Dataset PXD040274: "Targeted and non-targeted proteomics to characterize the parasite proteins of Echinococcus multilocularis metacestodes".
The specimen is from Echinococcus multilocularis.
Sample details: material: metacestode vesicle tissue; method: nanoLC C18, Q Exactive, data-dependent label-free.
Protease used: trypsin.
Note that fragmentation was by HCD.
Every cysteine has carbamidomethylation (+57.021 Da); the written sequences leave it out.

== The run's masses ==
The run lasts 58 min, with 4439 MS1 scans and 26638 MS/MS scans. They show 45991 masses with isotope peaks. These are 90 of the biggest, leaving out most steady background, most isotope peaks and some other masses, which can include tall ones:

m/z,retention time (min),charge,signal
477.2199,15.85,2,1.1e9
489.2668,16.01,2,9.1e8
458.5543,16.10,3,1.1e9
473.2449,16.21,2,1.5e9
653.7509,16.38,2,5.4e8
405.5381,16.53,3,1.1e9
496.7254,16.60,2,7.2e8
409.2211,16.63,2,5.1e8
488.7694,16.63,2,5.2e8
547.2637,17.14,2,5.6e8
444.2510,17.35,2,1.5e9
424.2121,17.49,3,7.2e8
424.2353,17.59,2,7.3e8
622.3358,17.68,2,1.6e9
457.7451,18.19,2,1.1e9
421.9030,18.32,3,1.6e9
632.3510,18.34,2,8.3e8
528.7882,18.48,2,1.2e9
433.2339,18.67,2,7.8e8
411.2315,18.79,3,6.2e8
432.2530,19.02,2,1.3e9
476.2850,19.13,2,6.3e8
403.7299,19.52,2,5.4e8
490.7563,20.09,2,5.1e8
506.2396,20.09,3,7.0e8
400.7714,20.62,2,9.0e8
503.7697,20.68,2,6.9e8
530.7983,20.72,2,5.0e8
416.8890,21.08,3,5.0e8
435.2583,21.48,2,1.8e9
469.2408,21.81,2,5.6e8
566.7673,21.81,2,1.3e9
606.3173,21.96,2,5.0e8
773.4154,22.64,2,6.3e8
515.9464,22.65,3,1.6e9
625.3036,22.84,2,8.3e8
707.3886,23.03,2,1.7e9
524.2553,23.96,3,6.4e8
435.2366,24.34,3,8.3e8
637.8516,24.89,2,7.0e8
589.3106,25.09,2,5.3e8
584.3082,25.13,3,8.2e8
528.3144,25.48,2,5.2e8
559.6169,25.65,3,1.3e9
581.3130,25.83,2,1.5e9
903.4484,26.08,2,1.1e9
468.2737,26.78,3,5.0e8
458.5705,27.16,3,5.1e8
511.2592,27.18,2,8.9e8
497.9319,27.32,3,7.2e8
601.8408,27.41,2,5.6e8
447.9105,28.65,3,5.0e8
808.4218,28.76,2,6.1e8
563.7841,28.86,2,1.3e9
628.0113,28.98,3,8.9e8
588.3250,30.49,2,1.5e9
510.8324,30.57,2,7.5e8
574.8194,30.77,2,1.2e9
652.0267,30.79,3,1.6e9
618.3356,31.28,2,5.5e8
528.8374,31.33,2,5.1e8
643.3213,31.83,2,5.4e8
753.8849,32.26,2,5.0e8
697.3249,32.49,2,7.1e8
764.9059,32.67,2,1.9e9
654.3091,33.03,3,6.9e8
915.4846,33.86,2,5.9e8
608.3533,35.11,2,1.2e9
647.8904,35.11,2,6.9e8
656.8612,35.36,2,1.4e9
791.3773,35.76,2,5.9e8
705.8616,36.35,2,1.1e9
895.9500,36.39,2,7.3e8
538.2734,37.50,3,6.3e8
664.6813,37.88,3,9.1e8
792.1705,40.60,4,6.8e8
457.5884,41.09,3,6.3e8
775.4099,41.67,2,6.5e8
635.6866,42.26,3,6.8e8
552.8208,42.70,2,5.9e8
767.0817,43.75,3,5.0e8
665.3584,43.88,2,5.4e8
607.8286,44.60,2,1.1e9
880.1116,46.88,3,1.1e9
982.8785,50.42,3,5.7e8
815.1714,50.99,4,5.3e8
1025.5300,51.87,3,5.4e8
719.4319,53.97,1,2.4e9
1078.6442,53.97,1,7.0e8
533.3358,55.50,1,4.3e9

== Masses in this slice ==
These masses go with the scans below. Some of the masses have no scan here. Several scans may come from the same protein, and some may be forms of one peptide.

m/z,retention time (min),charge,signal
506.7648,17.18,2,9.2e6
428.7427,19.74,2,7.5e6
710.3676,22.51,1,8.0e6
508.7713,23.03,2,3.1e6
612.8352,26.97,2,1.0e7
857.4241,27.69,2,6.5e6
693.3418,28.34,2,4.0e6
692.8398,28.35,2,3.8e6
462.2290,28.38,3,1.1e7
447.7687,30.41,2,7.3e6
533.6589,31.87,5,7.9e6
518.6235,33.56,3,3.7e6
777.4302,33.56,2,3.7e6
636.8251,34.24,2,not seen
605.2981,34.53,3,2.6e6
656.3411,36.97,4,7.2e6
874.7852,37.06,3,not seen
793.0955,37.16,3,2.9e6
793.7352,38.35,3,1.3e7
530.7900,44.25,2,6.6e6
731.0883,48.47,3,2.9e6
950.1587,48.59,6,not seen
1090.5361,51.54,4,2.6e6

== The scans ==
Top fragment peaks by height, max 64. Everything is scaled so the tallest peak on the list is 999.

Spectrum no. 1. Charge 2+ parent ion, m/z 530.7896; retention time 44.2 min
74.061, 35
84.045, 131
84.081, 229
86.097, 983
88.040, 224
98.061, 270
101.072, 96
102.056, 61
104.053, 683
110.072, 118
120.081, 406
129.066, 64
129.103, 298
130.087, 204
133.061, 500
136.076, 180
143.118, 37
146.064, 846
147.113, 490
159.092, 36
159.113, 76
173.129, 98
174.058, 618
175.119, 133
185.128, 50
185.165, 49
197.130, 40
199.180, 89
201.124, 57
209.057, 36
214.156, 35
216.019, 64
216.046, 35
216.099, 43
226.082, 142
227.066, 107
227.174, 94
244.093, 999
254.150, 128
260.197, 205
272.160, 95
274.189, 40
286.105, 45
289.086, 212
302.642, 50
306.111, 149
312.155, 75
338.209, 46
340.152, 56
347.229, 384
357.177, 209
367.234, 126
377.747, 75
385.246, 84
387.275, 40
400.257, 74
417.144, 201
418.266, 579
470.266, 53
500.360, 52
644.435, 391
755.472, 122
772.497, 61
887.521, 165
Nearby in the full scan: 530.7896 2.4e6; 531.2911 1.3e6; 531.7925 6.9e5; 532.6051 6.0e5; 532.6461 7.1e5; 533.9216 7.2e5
Candidate: (ac)-MDQLIASIK (99%)
Identified fragments: immonium Q-17 84.045; immonium K-17 84.081; immonium L/I 86.097; immonium D 88.040; immonium Q 101.072; immonium M 104.053; y1-18 129.103; y1-17 130.087; a1 146.064; y1 147.113; b1 174.058; int. IA 185.128; int. LI-28 199.180; y4-17^2 201.124; int. DQ-28 216.099; int. LI 227.174; int. DQ 244.093; int. IAS-18 254.150; y2 260.197; int. IAS 272.160; b2 289.086; y3 347.229; int. DQL 357.177; y7-18^2 377.747; int. LIAS 385.246; y4-18 400.257; b3 417.144; y4 418.266; y6 644.435; y7-17 755.472; y7 772.497; y8 887.521

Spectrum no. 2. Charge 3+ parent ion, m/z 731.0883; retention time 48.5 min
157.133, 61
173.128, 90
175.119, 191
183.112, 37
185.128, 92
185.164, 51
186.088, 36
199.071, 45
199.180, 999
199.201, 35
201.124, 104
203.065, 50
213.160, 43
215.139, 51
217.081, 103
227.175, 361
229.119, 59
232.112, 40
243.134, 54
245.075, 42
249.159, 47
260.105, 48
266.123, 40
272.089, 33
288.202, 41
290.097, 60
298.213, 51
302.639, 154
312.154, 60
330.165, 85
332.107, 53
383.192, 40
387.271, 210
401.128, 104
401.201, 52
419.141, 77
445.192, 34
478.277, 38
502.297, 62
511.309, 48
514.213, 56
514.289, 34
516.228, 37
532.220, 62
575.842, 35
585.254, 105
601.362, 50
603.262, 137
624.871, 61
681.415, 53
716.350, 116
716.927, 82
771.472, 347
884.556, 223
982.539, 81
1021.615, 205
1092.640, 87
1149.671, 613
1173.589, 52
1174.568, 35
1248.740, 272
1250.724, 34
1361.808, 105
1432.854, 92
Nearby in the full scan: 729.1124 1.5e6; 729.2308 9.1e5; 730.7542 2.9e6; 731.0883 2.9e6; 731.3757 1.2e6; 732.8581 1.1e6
Candidate: LLSDSELALVGAHLGIVDVLR with an M+1 precursor (99%)
Identified fragments: int. LA-28 157.133; int. LS-28 173.128; y1 175.119; int. LS-18 183.112; int. LA 185.128; int. LV-28 185.164; int. SE-18 199.071; a2 199.180; int. LS 201.124; int. SD 203.065; int. LV 213.160; int. EL-28 215.139; int. SE 217.081; b2 227.175; int. EL 243.134; int. GAH 266.123; int. SDS-18 272.089; y2 288.202; int. SDS 290.097; int. LAL 298.213; int. SEL-18 312.154; int. SEL 330.165; int. DSE 332.107; y3 387.271; int. SELA 401.201; int. SDSE 419.141; int. DSEL 445.192; y4 502.297; y9^2 511.309; y5 601.362; y12^2 624.871; y13^2 681.415; y14^2 716.927; y7 771.472; y8 884.556; y19^2 982.539; y9 1021.615; y10 1092.640; y11 1149.671; y12 1248.740; y13 1361.808; y14 1432.854

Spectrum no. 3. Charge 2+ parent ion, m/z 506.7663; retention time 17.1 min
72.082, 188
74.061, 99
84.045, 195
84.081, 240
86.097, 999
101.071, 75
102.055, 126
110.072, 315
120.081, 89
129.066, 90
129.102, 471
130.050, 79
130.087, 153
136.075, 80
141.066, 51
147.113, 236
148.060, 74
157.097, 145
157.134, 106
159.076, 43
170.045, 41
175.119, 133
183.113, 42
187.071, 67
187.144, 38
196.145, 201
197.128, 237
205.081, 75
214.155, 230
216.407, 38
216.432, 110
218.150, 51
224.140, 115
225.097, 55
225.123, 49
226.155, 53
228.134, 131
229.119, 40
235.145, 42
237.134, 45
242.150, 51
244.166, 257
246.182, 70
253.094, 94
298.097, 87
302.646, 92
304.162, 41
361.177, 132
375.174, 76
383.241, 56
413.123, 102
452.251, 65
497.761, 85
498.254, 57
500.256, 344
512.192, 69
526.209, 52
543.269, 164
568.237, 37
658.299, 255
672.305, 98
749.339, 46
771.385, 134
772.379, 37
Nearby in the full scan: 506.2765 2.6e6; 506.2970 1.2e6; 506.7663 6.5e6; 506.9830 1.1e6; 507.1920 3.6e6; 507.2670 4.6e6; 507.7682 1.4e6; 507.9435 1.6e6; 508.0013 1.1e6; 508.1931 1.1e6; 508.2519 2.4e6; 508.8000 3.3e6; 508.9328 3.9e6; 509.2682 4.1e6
Candidate: QLIDCHVK (99%)
Identified fragments: immonium V 72.082; immonium Q-17 84.045; immonium K-17 84.081; immonium L/I 86.097; a1 101.071; immonium H 110.072; y1-18 129.102; y1-17 130.087; y1 147.113; a2 214.155; b2-18 224.140; b2-17 225.123; int. ID 229.119; int. HV 237.134; b2 242.150; y2 246.182; int. CH 298.097; b6-18^2 375.174; y3 383.241; int. DCH 413.123; b4-18 452.251; parent-18^2 497.761; parent-17^2 498.254; int. DCHV 512.192; int. IDCH 526.209; y4 543.269; y5 658.299; b6-18 749.339; y6 771.385

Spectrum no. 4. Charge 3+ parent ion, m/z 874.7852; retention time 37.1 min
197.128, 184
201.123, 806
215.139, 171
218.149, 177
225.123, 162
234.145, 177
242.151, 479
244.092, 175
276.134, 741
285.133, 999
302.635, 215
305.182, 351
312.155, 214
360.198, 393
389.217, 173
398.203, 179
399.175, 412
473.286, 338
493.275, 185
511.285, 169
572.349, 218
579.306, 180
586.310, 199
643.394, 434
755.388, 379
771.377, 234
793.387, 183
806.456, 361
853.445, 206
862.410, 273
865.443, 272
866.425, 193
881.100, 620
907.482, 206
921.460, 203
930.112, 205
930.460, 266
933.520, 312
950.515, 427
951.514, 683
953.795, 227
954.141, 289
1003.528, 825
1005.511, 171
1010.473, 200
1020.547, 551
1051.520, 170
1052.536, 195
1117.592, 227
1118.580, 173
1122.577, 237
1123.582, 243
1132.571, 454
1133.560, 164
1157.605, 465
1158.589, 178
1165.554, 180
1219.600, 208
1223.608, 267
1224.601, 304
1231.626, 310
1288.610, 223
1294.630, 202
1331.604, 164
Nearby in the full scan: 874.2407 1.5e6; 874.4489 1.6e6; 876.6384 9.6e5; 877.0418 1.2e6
Candidate: IQDTANHLTCLHVNLCQLALSAK with an M+2 precursor (30%); alternatively IQDTAN(deam)HLTCLHVNLCQLALSAK with an M+1 precursor (5%)
Either deamidation, or the instrument picked a heavier isotope.
Identified fragments (first sequence): y2-17 201.123; y2 218.149; b2-17 225.123; b2 242.151; y3 305.182; y9-18^2 493.275; y20^3 755.388; y10 1117.592; y20-18^2 1123.582; y20^2 1132.571; b20^2 1158.589

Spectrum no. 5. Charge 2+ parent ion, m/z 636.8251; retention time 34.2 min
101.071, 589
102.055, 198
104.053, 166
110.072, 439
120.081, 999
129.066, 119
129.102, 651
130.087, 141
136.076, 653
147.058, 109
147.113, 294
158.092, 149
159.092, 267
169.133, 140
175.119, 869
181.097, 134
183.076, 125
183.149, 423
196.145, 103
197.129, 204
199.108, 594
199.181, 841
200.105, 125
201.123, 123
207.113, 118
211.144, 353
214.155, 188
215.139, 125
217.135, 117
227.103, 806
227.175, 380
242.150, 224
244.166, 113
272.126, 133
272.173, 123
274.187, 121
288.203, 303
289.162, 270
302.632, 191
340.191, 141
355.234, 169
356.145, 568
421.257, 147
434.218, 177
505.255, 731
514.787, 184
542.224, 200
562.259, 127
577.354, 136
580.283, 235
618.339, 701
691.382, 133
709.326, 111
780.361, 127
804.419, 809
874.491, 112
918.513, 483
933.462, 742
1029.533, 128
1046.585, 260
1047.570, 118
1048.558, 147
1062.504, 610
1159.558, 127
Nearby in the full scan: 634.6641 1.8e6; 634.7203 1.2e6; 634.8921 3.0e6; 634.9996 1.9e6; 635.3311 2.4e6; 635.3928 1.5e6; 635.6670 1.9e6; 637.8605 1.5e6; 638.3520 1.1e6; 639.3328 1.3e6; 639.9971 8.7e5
Candidate: LPEEWIACVR (99%)
Identified fragments: immonium E 102.055; y1-17 158.092; immonium W 159.092; y1 175.119; a2 183.149; b2 211.144; y2 274.187; b3 340.191; int. PEE 356.145; y3 434.218; y4 505.255; int. PEEW 542.224; y9^2 580.283; y5 618.339; y6 804.419; y7 933.462; y8 1062.504; y9 1159.558

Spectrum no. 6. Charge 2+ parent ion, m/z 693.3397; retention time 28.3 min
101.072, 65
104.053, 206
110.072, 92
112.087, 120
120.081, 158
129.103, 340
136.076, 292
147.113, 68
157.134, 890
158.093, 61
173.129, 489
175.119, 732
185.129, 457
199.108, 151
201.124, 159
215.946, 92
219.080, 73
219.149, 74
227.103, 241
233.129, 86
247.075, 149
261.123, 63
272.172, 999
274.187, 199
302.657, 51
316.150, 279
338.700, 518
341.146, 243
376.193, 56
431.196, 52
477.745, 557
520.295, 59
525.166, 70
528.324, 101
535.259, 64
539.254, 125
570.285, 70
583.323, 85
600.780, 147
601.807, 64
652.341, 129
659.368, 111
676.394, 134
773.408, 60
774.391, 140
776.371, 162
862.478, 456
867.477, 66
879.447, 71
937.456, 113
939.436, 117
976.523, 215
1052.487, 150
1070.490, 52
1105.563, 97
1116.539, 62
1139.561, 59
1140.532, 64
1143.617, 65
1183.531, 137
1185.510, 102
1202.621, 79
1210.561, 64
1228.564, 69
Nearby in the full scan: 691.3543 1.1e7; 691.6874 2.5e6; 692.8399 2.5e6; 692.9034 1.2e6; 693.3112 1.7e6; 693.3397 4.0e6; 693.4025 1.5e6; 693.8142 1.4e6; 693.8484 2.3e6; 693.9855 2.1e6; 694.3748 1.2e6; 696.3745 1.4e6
Candidate: AIMDYDMTLRR with an M+1 precursor (99%)
Identified fragments: immonium M 104.053; immonium R-17 112.087; immonium Y 136.076; a2 157.134; y1-17 158.093; y1 175.119; b2 185.129; int. MD-28 219.080; int. MD 247.075; y5^2 338.700; b4 431.196; y7^2 477.745; int. MDYD 525.166; y4-17 528.324; y8^2 535.259; y9^2 600.780; y5-17 659.368; y5 676.394; y6-18 773.408; y6-17 774.391; y7-17 937.456; y8-17 1052.487; y9-17 1183.531; b10 1210.561

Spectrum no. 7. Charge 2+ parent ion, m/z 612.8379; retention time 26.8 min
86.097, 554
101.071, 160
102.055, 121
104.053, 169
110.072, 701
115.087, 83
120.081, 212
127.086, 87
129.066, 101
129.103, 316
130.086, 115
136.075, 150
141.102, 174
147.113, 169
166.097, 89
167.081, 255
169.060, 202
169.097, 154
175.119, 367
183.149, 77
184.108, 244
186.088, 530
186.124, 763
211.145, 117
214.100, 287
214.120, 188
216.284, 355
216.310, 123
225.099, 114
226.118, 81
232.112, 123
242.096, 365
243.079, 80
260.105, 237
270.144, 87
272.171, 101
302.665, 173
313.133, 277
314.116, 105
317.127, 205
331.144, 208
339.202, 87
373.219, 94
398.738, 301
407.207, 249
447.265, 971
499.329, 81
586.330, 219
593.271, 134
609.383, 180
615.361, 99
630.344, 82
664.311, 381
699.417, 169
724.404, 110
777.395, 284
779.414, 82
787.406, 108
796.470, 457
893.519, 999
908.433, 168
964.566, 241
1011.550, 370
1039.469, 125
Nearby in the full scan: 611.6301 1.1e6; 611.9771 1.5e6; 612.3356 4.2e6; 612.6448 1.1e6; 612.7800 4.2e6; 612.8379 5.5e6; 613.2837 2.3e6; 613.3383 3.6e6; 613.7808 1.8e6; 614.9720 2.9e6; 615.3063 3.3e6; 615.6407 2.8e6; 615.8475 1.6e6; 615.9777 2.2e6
Candidate: QMAPPLNVTPR with an M+1 precursor (90%)
Identified fragments: immonium L/I 86.097; a1 101.071; immonium M 104.053; int. AP-28 141.102; int. AP 169.097; y1 175.119; int. PL-28 183.149; int. NV-28 186.124; int. PL 211.145; int. NV 214.120; a2 232.112; b2-18 242.096; b2-17 243.079; b2 260.105; y2 272.171; b3-18 313.133; b3-17 314.116; b3 331.144; y3 373.219; y7^2 398.738; y8^2 447.265; y5 586.330; y6 699.417; y7 796.470; y8 893.519; y9 964.566
Probably mixed in: GQMMLAADTMR, 2+, precursor 612.78. Ions: b2 186.088; b3 317.127; y3 407.207; y5 593.271; y6 664.311; y7 777.395; y8 908.433; y9 1039.469

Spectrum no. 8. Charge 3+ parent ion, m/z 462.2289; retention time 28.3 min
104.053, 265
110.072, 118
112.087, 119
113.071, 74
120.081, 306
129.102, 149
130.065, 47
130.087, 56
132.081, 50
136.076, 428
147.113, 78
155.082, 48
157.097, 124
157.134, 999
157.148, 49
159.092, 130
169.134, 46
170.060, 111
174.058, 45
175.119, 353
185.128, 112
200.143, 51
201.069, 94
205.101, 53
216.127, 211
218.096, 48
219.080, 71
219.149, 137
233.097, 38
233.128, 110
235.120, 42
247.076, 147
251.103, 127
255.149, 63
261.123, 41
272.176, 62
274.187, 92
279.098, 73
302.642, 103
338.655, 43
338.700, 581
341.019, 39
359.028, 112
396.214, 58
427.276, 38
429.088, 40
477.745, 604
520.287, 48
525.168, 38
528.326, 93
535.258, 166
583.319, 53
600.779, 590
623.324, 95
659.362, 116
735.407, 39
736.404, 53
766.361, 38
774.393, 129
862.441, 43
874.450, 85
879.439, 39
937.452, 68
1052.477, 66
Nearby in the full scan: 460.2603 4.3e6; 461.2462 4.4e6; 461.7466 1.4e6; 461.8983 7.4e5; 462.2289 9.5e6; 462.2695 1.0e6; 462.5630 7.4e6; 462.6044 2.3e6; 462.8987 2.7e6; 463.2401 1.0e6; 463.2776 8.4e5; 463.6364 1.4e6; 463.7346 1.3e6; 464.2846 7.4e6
Candidate: AIMDYDMTLRR (99%)
Identified fragments: immonium M 104.053; immonium R-17 112.087; immonium Y 136.076; a2 157.134; y1 175.119; b2 185.128; int. MT-28 205.101; int. MD-28 219.080; int. MT 233.097; int. MD 247.076; int. DY-28 251.103; int. DY 279.098; y5^2 338.700; y6^2 396.214; y3-17 427.276; y7^2 477.745; int. MDYD 525.168; y4-17 528.326; y8^2 535.258; y9^2 600.779; y5-17 659.362; y6-17 774.393; y7-17 937.452; y8-17 1052.477

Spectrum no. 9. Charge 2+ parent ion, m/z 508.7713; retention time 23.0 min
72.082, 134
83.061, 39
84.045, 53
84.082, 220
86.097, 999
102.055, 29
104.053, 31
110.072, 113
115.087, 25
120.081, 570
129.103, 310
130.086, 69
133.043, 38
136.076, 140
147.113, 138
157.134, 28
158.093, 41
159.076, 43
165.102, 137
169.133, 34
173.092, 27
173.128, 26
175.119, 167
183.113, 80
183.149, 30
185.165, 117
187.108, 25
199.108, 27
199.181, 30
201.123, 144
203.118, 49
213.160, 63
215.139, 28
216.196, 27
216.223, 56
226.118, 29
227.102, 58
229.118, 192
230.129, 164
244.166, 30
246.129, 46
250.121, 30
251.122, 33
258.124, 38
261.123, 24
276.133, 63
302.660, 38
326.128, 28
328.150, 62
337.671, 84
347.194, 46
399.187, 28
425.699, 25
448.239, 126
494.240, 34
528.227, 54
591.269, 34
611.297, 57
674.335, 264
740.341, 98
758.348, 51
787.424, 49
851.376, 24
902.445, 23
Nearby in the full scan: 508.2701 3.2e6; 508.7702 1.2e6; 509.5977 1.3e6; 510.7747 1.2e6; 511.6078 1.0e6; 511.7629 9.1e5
Candidate: LDLPETAEK with an M+1 precursor (99%)
Identified fragments: immonium E-18 84.045; immonium K-17 84.082; immonium L/I 86.097; immonium E 102.055; y1-18 129.103; y1-17 130.086; y1 147.113; a2 201.123; b2 229.118; int. PET 328.150; y6^2 337.671; y3 347.194; int. PETA 399.187; y4 448.239; int. PETAE 528.227; y6 674.335; y7 787.424; y8 902.445

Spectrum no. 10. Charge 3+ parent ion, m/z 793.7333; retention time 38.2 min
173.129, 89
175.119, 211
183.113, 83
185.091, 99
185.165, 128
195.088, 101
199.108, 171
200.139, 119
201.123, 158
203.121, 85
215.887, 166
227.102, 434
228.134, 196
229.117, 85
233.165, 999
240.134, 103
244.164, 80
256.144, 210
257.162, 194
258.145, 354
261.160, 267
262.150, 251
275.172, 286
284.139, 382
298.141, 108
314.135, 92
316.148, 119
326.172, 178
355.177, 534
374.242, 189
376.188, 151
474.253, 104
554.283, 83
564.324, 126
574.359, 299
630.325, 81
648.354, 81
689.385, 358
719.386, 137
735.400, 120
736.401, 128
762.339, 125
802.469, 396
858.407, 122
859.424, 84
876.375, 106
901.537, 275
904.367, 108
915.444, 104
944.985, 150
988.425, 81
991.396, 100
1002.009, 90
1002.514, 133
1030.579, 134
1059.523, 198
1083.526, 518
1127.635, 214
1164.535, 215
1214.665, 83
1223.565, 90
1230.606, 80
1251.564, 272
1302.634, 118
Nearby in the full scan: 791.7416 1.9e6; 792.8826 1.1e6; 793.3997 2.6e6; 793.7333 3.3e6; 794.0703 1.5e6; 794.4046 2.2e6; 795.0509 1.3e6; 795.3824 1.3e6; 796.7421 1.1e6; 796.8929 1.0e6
Candidate: FLDNPERYESPEVLDSLVQK with an M+1 precursor (99%)
Identified fragments: int. SL-28 173.129; int. SL-18 183.113; int. SP 185.091; int. PE-28 199.108; int. VQ-28 200.139; int. SL 201.123; int. PE 227.102; int. VQ 228.134; int. LD 229.117; a2 233.165; y4^2 244.164; y2-18 257.162; y2-17 258.145; b2 261.160; y2 275.172; int. ESP 314.135; int. PEV 326.172; y3 374.242; b3 376.188; int. PEVLD 554.283; y10^2 564.324; y5 574.359; y6 689.385; int. PERYES 762.339; y7 802.469; y8 901.537; y16^2 944.985; y17^2 1002.009; y17^2 iso1 1002.514; y9 1030.579; y18^2 1059.523; y10 1127.635; b9 1164.535; y11 1214.665; a10 1223.565; b10 1251.564

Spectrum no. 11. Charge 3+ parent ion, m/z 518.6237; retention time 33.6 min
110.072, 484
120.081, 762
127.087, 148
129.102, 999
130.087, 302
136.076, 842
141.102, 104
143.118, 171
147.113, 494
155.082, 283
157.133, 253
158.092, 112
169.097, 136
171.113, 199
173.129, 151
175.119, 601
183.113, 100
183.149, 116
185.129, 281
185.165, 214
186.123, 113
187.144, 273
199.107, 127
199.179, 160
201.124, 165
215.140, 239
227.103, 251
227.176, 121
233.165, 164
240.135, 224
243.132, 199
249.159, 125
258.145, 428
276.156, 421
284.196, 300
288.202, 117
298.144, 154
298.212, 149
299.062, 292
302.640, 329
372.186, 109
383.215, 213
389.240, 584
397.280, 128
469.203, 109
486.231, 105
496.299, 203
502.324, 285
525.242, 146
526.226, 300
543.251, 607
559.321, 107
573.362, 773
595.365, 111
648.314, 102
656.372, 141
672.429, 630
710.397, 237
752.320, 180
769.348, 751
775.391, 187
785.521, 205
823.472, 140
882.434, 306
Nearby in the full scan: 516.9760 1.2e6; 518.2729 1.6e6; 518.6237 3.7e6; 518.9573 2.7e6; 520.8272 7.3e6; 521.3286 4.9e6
Candidate: KAGDNGPEIVAILEK (99%)
Identified fragments: b3-18^2 120.081; int. GP-28 127.087; y1-18 129.102; y1-17 130.087; int. VA-28 143.118; y1 147.113; int. GP 155.082; int. AI-28 157.133; int. VA 171.113; b2-17 183.113; int. AI 185.129; int. PE-28 199.107; int. IL-28 199.179; int. EI-28 215.140; int. PE 227.103; int. IL 227.176; b3-17 240.135; int. EI 243.132; y2-18 258.145; y2 276.156; int. IVA 284.196; int. AIL 298.212; b4 372.186; y3 389.240; int. IVAI 397.280; b5-17 469.203; b5 486.231; y4 502.324; b6-18 525.242; b6-17 526.226; b6 543.251; y5 573.362; y6 672.429; b8-17 752.320; b8 769.348; y7 785.521; b9 882.434

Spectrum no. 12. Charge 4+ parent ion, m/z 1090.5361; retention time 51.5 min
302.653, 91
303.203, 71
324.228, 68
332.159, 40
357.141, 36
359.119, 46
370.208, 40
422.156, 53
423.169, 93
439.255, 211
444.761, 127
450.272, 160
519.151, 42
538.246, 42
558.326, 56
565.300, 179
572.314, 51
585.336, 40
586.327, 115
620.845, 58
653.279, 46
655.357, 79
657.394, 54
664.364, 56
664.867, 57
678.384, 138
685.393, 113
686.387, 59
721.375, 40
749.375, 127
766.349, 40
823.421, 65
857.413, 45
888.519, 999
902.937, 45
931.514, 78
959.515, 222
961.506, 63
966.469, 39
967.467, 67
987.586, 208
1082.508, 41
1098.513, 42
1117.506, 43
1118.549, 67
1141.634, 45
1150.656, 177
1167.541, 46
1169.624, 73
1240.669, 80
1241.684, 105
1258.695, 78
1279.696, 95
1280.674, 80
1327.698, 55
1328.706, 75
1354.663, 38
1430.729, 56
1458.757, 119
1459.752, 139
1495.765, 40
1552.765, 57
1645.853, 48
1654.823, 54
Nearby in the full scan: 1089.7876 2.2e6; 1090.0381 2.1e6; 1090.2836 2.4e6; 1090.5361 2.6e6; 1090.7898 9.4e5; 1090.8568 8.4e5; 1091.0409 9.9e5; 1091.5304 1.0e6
Candidate: unknown

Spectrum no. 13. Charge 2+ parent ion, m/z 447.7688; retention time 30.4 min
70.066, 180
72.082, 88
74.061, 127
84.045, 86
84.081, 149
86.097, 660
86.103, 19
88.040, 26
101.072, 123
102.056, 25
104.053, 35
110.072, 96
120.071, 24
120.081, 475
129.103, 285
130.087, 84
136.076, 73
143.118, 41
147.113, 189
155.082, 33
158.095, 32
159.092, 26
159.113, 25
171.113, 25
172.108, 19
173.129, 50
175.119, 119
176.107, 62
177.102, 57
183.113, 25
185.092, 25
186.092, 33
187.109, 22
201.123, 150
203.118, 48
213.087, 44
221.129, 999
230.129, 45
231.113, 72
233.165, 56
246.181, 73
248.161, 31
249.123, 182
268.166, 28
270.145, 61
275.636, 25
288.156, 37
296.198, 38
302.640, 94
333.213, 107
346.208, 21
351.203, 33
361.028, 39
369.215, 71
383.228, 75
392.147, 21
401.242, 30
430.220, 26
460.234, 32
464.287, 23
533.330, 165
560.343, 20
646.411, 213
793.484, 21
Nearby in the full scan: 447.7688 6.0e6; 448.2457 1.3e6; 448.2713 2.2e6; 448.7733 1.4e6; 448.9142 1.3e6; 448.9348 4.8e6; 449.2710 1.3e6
Candidate: TFISLSVK (99%)
Identified fragments: immonium V 72.082; a1 74.061; immonium K-17 84.081; immonium L/I 86.097; immonium F 120.081; y1-18 129.103; y1-17 130.087; y1 147.113; int. SV-28 159.113; int. IS-28 173.129; int. IS-18 183.113; int. SV 187.109; int. IS 201.123; a2 221.129; b2-18 231.113; y2 246.181; b2 249.123; int. SLS-18 270.145; int. SLS 288.156; y3 333.213; int. ISLS 401.242; y5 533.330; y6 646.411; y7 793.484

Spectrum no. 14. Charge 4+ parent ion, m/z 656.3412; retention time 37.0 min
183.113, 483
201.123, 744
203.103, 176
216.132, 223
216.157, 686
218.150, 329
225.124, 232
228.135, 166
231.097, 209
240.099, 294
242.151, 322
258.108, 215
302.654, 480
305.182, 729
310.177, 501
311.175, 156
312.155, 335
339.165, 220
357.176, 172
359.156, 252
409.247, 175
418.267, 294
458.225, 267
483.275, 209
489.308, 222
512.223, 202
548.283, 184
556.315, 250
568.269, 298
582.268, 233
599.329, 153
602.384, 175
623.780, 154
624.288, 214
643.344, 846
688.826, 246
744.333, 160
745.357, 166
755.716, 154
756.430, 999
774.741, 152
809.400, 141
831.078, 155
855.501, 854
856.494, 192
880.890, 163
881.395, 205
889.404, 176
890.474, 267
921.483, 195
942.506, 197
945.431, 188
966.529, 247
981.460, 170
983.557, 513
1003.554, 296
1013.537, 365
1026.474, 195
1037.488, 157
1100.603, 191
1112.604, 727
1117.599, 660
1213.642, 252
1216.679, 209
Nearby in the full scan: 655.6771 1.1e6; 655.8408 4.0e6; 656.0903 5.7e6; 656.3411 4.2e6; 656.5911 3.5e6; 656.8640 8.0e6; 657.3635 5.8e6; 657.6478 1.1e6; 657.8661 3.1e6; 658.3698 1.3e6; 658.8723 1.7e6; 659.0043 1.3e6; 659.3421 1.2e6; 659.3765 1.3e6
Candidate: IQDTANHLTCLHVNLCQLALSAK with an M+2 precursor (99%)
Identified fragments: y2-17 201.123; y2 218.150; b2-17 225.124; b2 242.151; y3 305.182; b3-18 339.165; b3 357.176; y4 418.267; b4 458.225; y5 489.308; y6 602.384; b14^2 809.400; y8 890.474; y9 1003.554; y10 1117.599; y11 1216.679

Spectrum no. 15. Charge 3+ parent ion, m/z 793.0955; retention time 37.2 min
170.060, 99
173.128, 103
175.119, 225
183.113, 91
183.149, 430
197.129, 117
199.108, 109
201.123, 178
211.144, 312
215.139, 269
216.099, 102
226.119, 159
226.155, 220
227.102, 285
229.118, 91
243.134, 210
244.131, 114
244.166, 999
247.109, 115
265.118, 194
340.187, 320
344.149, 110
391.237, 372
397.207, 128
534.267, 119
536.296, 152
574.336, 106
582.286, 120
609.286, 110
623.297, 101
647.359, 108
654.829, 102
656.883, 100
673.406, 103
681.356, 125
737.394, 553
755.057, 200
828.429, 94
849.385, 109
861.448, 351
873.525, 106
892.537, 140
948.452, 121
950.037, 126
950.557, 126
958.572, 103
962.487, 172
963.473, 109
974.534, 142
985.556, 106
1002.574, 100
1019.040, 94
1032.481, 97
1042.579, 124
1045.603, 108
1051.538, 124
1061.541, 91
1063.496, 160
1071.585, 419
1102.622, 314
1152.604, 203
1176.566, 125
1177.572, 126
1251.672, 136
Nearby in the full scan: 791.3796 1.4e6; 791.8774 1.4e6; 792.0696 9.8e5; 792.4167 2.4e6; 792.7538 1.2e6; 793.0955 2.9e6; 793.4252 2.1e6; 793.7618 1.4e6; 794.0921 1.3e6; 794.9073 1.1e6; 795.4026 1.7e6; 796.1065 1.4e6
Candidate: IEQSLLDEVVVTNTVPHEVQK (70%)
Identified fragments: a2 215.139; b2 243.134; y6 737.394; y9 1051.538; y10 1152.604; y11 1251.672

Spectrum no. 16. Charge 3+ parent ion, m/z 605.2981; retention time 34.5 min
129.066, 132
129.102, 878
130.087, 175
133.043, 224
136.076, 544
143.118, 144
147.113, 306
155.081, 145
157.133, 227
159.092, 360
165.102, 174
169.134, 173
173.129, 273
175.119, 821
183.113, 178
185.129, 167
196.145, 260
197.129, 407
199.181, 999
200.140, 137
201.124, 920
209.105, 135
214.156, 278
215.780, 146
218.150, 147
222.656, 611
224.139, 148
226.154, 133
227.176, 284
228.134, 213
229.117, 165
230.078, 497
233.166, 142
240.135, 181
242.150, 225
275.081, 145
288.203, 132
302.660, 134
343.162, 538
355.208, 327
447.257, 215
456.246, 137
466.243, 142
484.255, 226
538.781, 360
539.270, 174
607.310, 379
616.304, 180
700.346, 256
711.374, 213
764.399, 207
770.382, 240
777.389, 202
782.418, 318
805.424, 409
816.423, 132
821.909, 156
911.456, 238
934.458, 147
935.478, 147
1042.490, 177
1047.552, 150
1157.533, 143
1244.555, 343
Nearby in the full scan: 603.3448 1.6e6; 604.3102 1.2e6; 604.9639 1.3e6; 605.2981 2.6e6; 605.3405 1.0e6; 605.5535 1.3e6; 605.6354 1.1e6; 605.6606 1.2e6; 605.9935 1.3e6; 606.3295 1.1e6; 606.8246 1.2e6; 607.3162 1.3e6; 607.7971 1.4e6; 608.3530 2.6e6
Candidate: unidentified

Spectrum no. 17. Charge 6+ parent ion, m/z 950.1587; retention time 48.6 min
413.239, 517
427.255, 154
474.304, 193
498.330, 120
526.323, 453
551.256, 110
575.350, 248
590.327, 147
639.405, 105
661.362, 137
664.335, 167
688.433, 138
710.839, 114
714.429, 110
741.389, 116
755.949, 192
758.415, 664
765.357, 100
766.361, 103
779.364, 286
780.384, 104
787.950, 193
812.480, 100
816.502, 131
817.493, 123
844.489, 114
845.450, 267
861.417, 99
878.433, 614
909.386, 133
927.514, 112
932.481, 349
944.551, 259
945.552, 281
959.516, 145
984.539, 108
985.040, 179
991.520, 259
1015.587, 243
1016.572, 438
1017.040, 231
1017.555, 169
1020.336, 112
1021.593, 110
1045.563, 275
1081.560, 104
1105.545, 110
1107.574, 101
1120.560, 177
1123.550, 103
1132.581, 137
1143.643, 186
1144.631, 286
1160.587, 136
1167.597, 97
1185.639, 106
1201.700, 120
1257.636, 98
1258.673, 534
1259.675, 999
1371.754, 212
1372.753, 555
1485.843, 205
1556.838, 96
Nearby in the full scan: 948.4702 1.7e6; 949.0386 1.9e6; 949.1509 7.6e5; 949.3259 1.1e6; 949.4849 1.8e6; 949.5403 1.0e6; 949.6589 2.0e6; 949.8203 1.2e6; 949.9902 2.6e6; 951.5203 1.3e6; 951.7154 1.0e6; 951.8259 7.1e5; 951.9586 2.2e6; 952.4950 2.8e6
Candidate: unidentified

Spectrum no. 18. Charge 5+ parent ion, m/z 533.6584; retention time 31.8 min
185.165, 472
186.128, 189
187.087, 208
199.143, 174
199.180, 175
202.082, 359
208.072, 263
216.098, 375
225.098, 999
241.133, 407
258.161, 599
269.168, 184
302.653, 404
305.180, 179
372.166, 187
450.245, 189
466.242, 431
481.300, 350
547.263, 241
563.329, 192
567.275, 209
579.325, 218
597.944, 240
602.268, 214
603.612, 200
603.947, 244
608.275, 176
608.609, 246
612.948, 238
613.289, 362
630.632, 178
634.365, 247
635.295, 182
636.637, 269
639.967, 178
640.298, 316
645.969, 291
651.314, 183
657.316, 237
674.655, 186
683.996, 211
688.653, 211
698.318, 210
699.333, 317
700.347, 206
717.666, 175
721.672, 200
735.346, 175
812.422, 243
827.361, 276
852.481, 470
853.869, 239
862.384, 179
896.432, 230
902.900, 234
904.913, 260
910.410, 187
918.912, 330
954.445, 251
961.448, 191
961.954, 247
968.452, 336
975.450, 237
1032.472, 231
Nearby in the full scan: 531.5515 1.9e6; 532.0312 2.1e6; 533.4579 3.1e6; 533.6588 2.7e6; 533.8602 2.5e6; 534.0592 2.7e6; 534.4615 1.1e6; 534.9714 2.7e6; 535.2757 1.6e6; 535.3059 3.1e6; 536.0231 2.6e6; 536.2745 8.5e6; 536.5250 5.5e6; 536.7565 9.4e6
Candidate: no confident match

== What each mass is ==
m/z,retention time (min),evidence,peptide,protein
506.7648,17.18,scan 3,QLIDCHVK,COP9 signalosome complex subunit 3 (A0A068Y2L0)
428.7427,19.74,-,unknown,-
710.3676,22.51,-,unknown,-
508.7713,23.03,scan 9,LDLPETAEK with an M+1 precursor,COP9 signalosome complex subunit 3 (A0A068Y2L0)
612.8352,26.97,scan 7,QMAPPLNVTPR with an M+1 precursor,SPRY domain containing protein (A0A068XYB7)
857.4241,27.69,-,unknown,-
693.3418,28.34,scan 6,AIMDYDMTLRR with an M+1 precursor,COP9 signalosome complex subunit 3 (A0A068Y2L0)
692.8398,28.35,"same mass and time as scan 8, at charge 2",AIMDYDMTLRR,COP9 signalosome complex subunit 3 (A0A068Y2L0)
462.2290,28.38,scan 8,AIMDYDMTLRR,COP9 signalosome complex subunit 3 (A0A068Y2L0)
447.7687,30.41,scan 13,TFISLSVK,COP9 signalosome complex subunit 3 (A0A068Y2L0)
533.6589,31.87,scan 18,unknown,-
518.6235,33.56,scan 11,KAGDNGPEIVAILEK,COP9 signalosome complex subunit 3 (A0A068Y2L0)
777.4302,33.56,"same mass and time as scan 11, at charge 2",KAGDNGPEIVAILEK,COP9 signalosome complex subunit 3 (A0A068Y2L0)
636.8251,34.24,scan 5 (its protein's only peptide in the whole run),LPEEWIACVR,Large ribosomal subunit protein mL44 (A0A068YEB5) (rests on one peptide)
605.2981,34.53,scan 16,unknown,-
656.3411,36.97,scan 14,IQDTANHLTCLHVNLCQLALSAK with an M+2 precursor,COP9 signalosome complex subunit 3 (A0A068Y2L0)
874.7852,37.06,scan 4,IQDTANHLTCLHVNLCQLALSAK with an M+2 precursor (only a guess),"COP9 signalosome complex subunit 3 (A0A068Y2L0), if the peptide is right"
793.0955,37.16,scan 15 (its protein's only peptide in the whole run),IEQSLLDEVVVTNTVPHEVQK (uncertain),"Phosphoribosyl pyrophosphokinase (A0A068YA42), if the peptide is right (rests on one peptide)"
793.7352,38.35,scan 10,FLDNPERYESPEVLDSLVQK with an M+1 precursor,COP9 signalosome complex subunit 3 (A0A068Y2L0)
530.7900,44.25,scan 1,(ac)-MDQLIASIK,COP9 signalosome complex subunit 3 (A0A068Y2L0)
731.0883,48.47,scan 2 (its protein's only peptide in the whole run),LLSDSELALVGAHLGIVDVLR with an M+1 precursor,Large ribosomal subunit protein mL44 (A0A068YEB5) (rests on one peptide)
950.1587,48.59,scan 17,unknown,-
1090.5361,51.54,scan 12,unknown,-

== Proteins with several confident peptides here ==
- Scans 1, 3, 6, 8, 9, 10, 11, 13 and 14: 8 peptides of COP9 signalosome complex subunit 3 (A0A068Y2L0). These scans cover residues 1-24, 124-146, 286-293, 302-309, 317-325, 349-368 and 371-381 of its 433 residues. Scan 4 may belong here too.
- Scans 2 and 5: 2 peptides of Large ribosomal subunit protein mL44 (EmuJ_001083500, A0A068YEB5). These scans cover residues 114-123 and 126-146 of its 324 residues.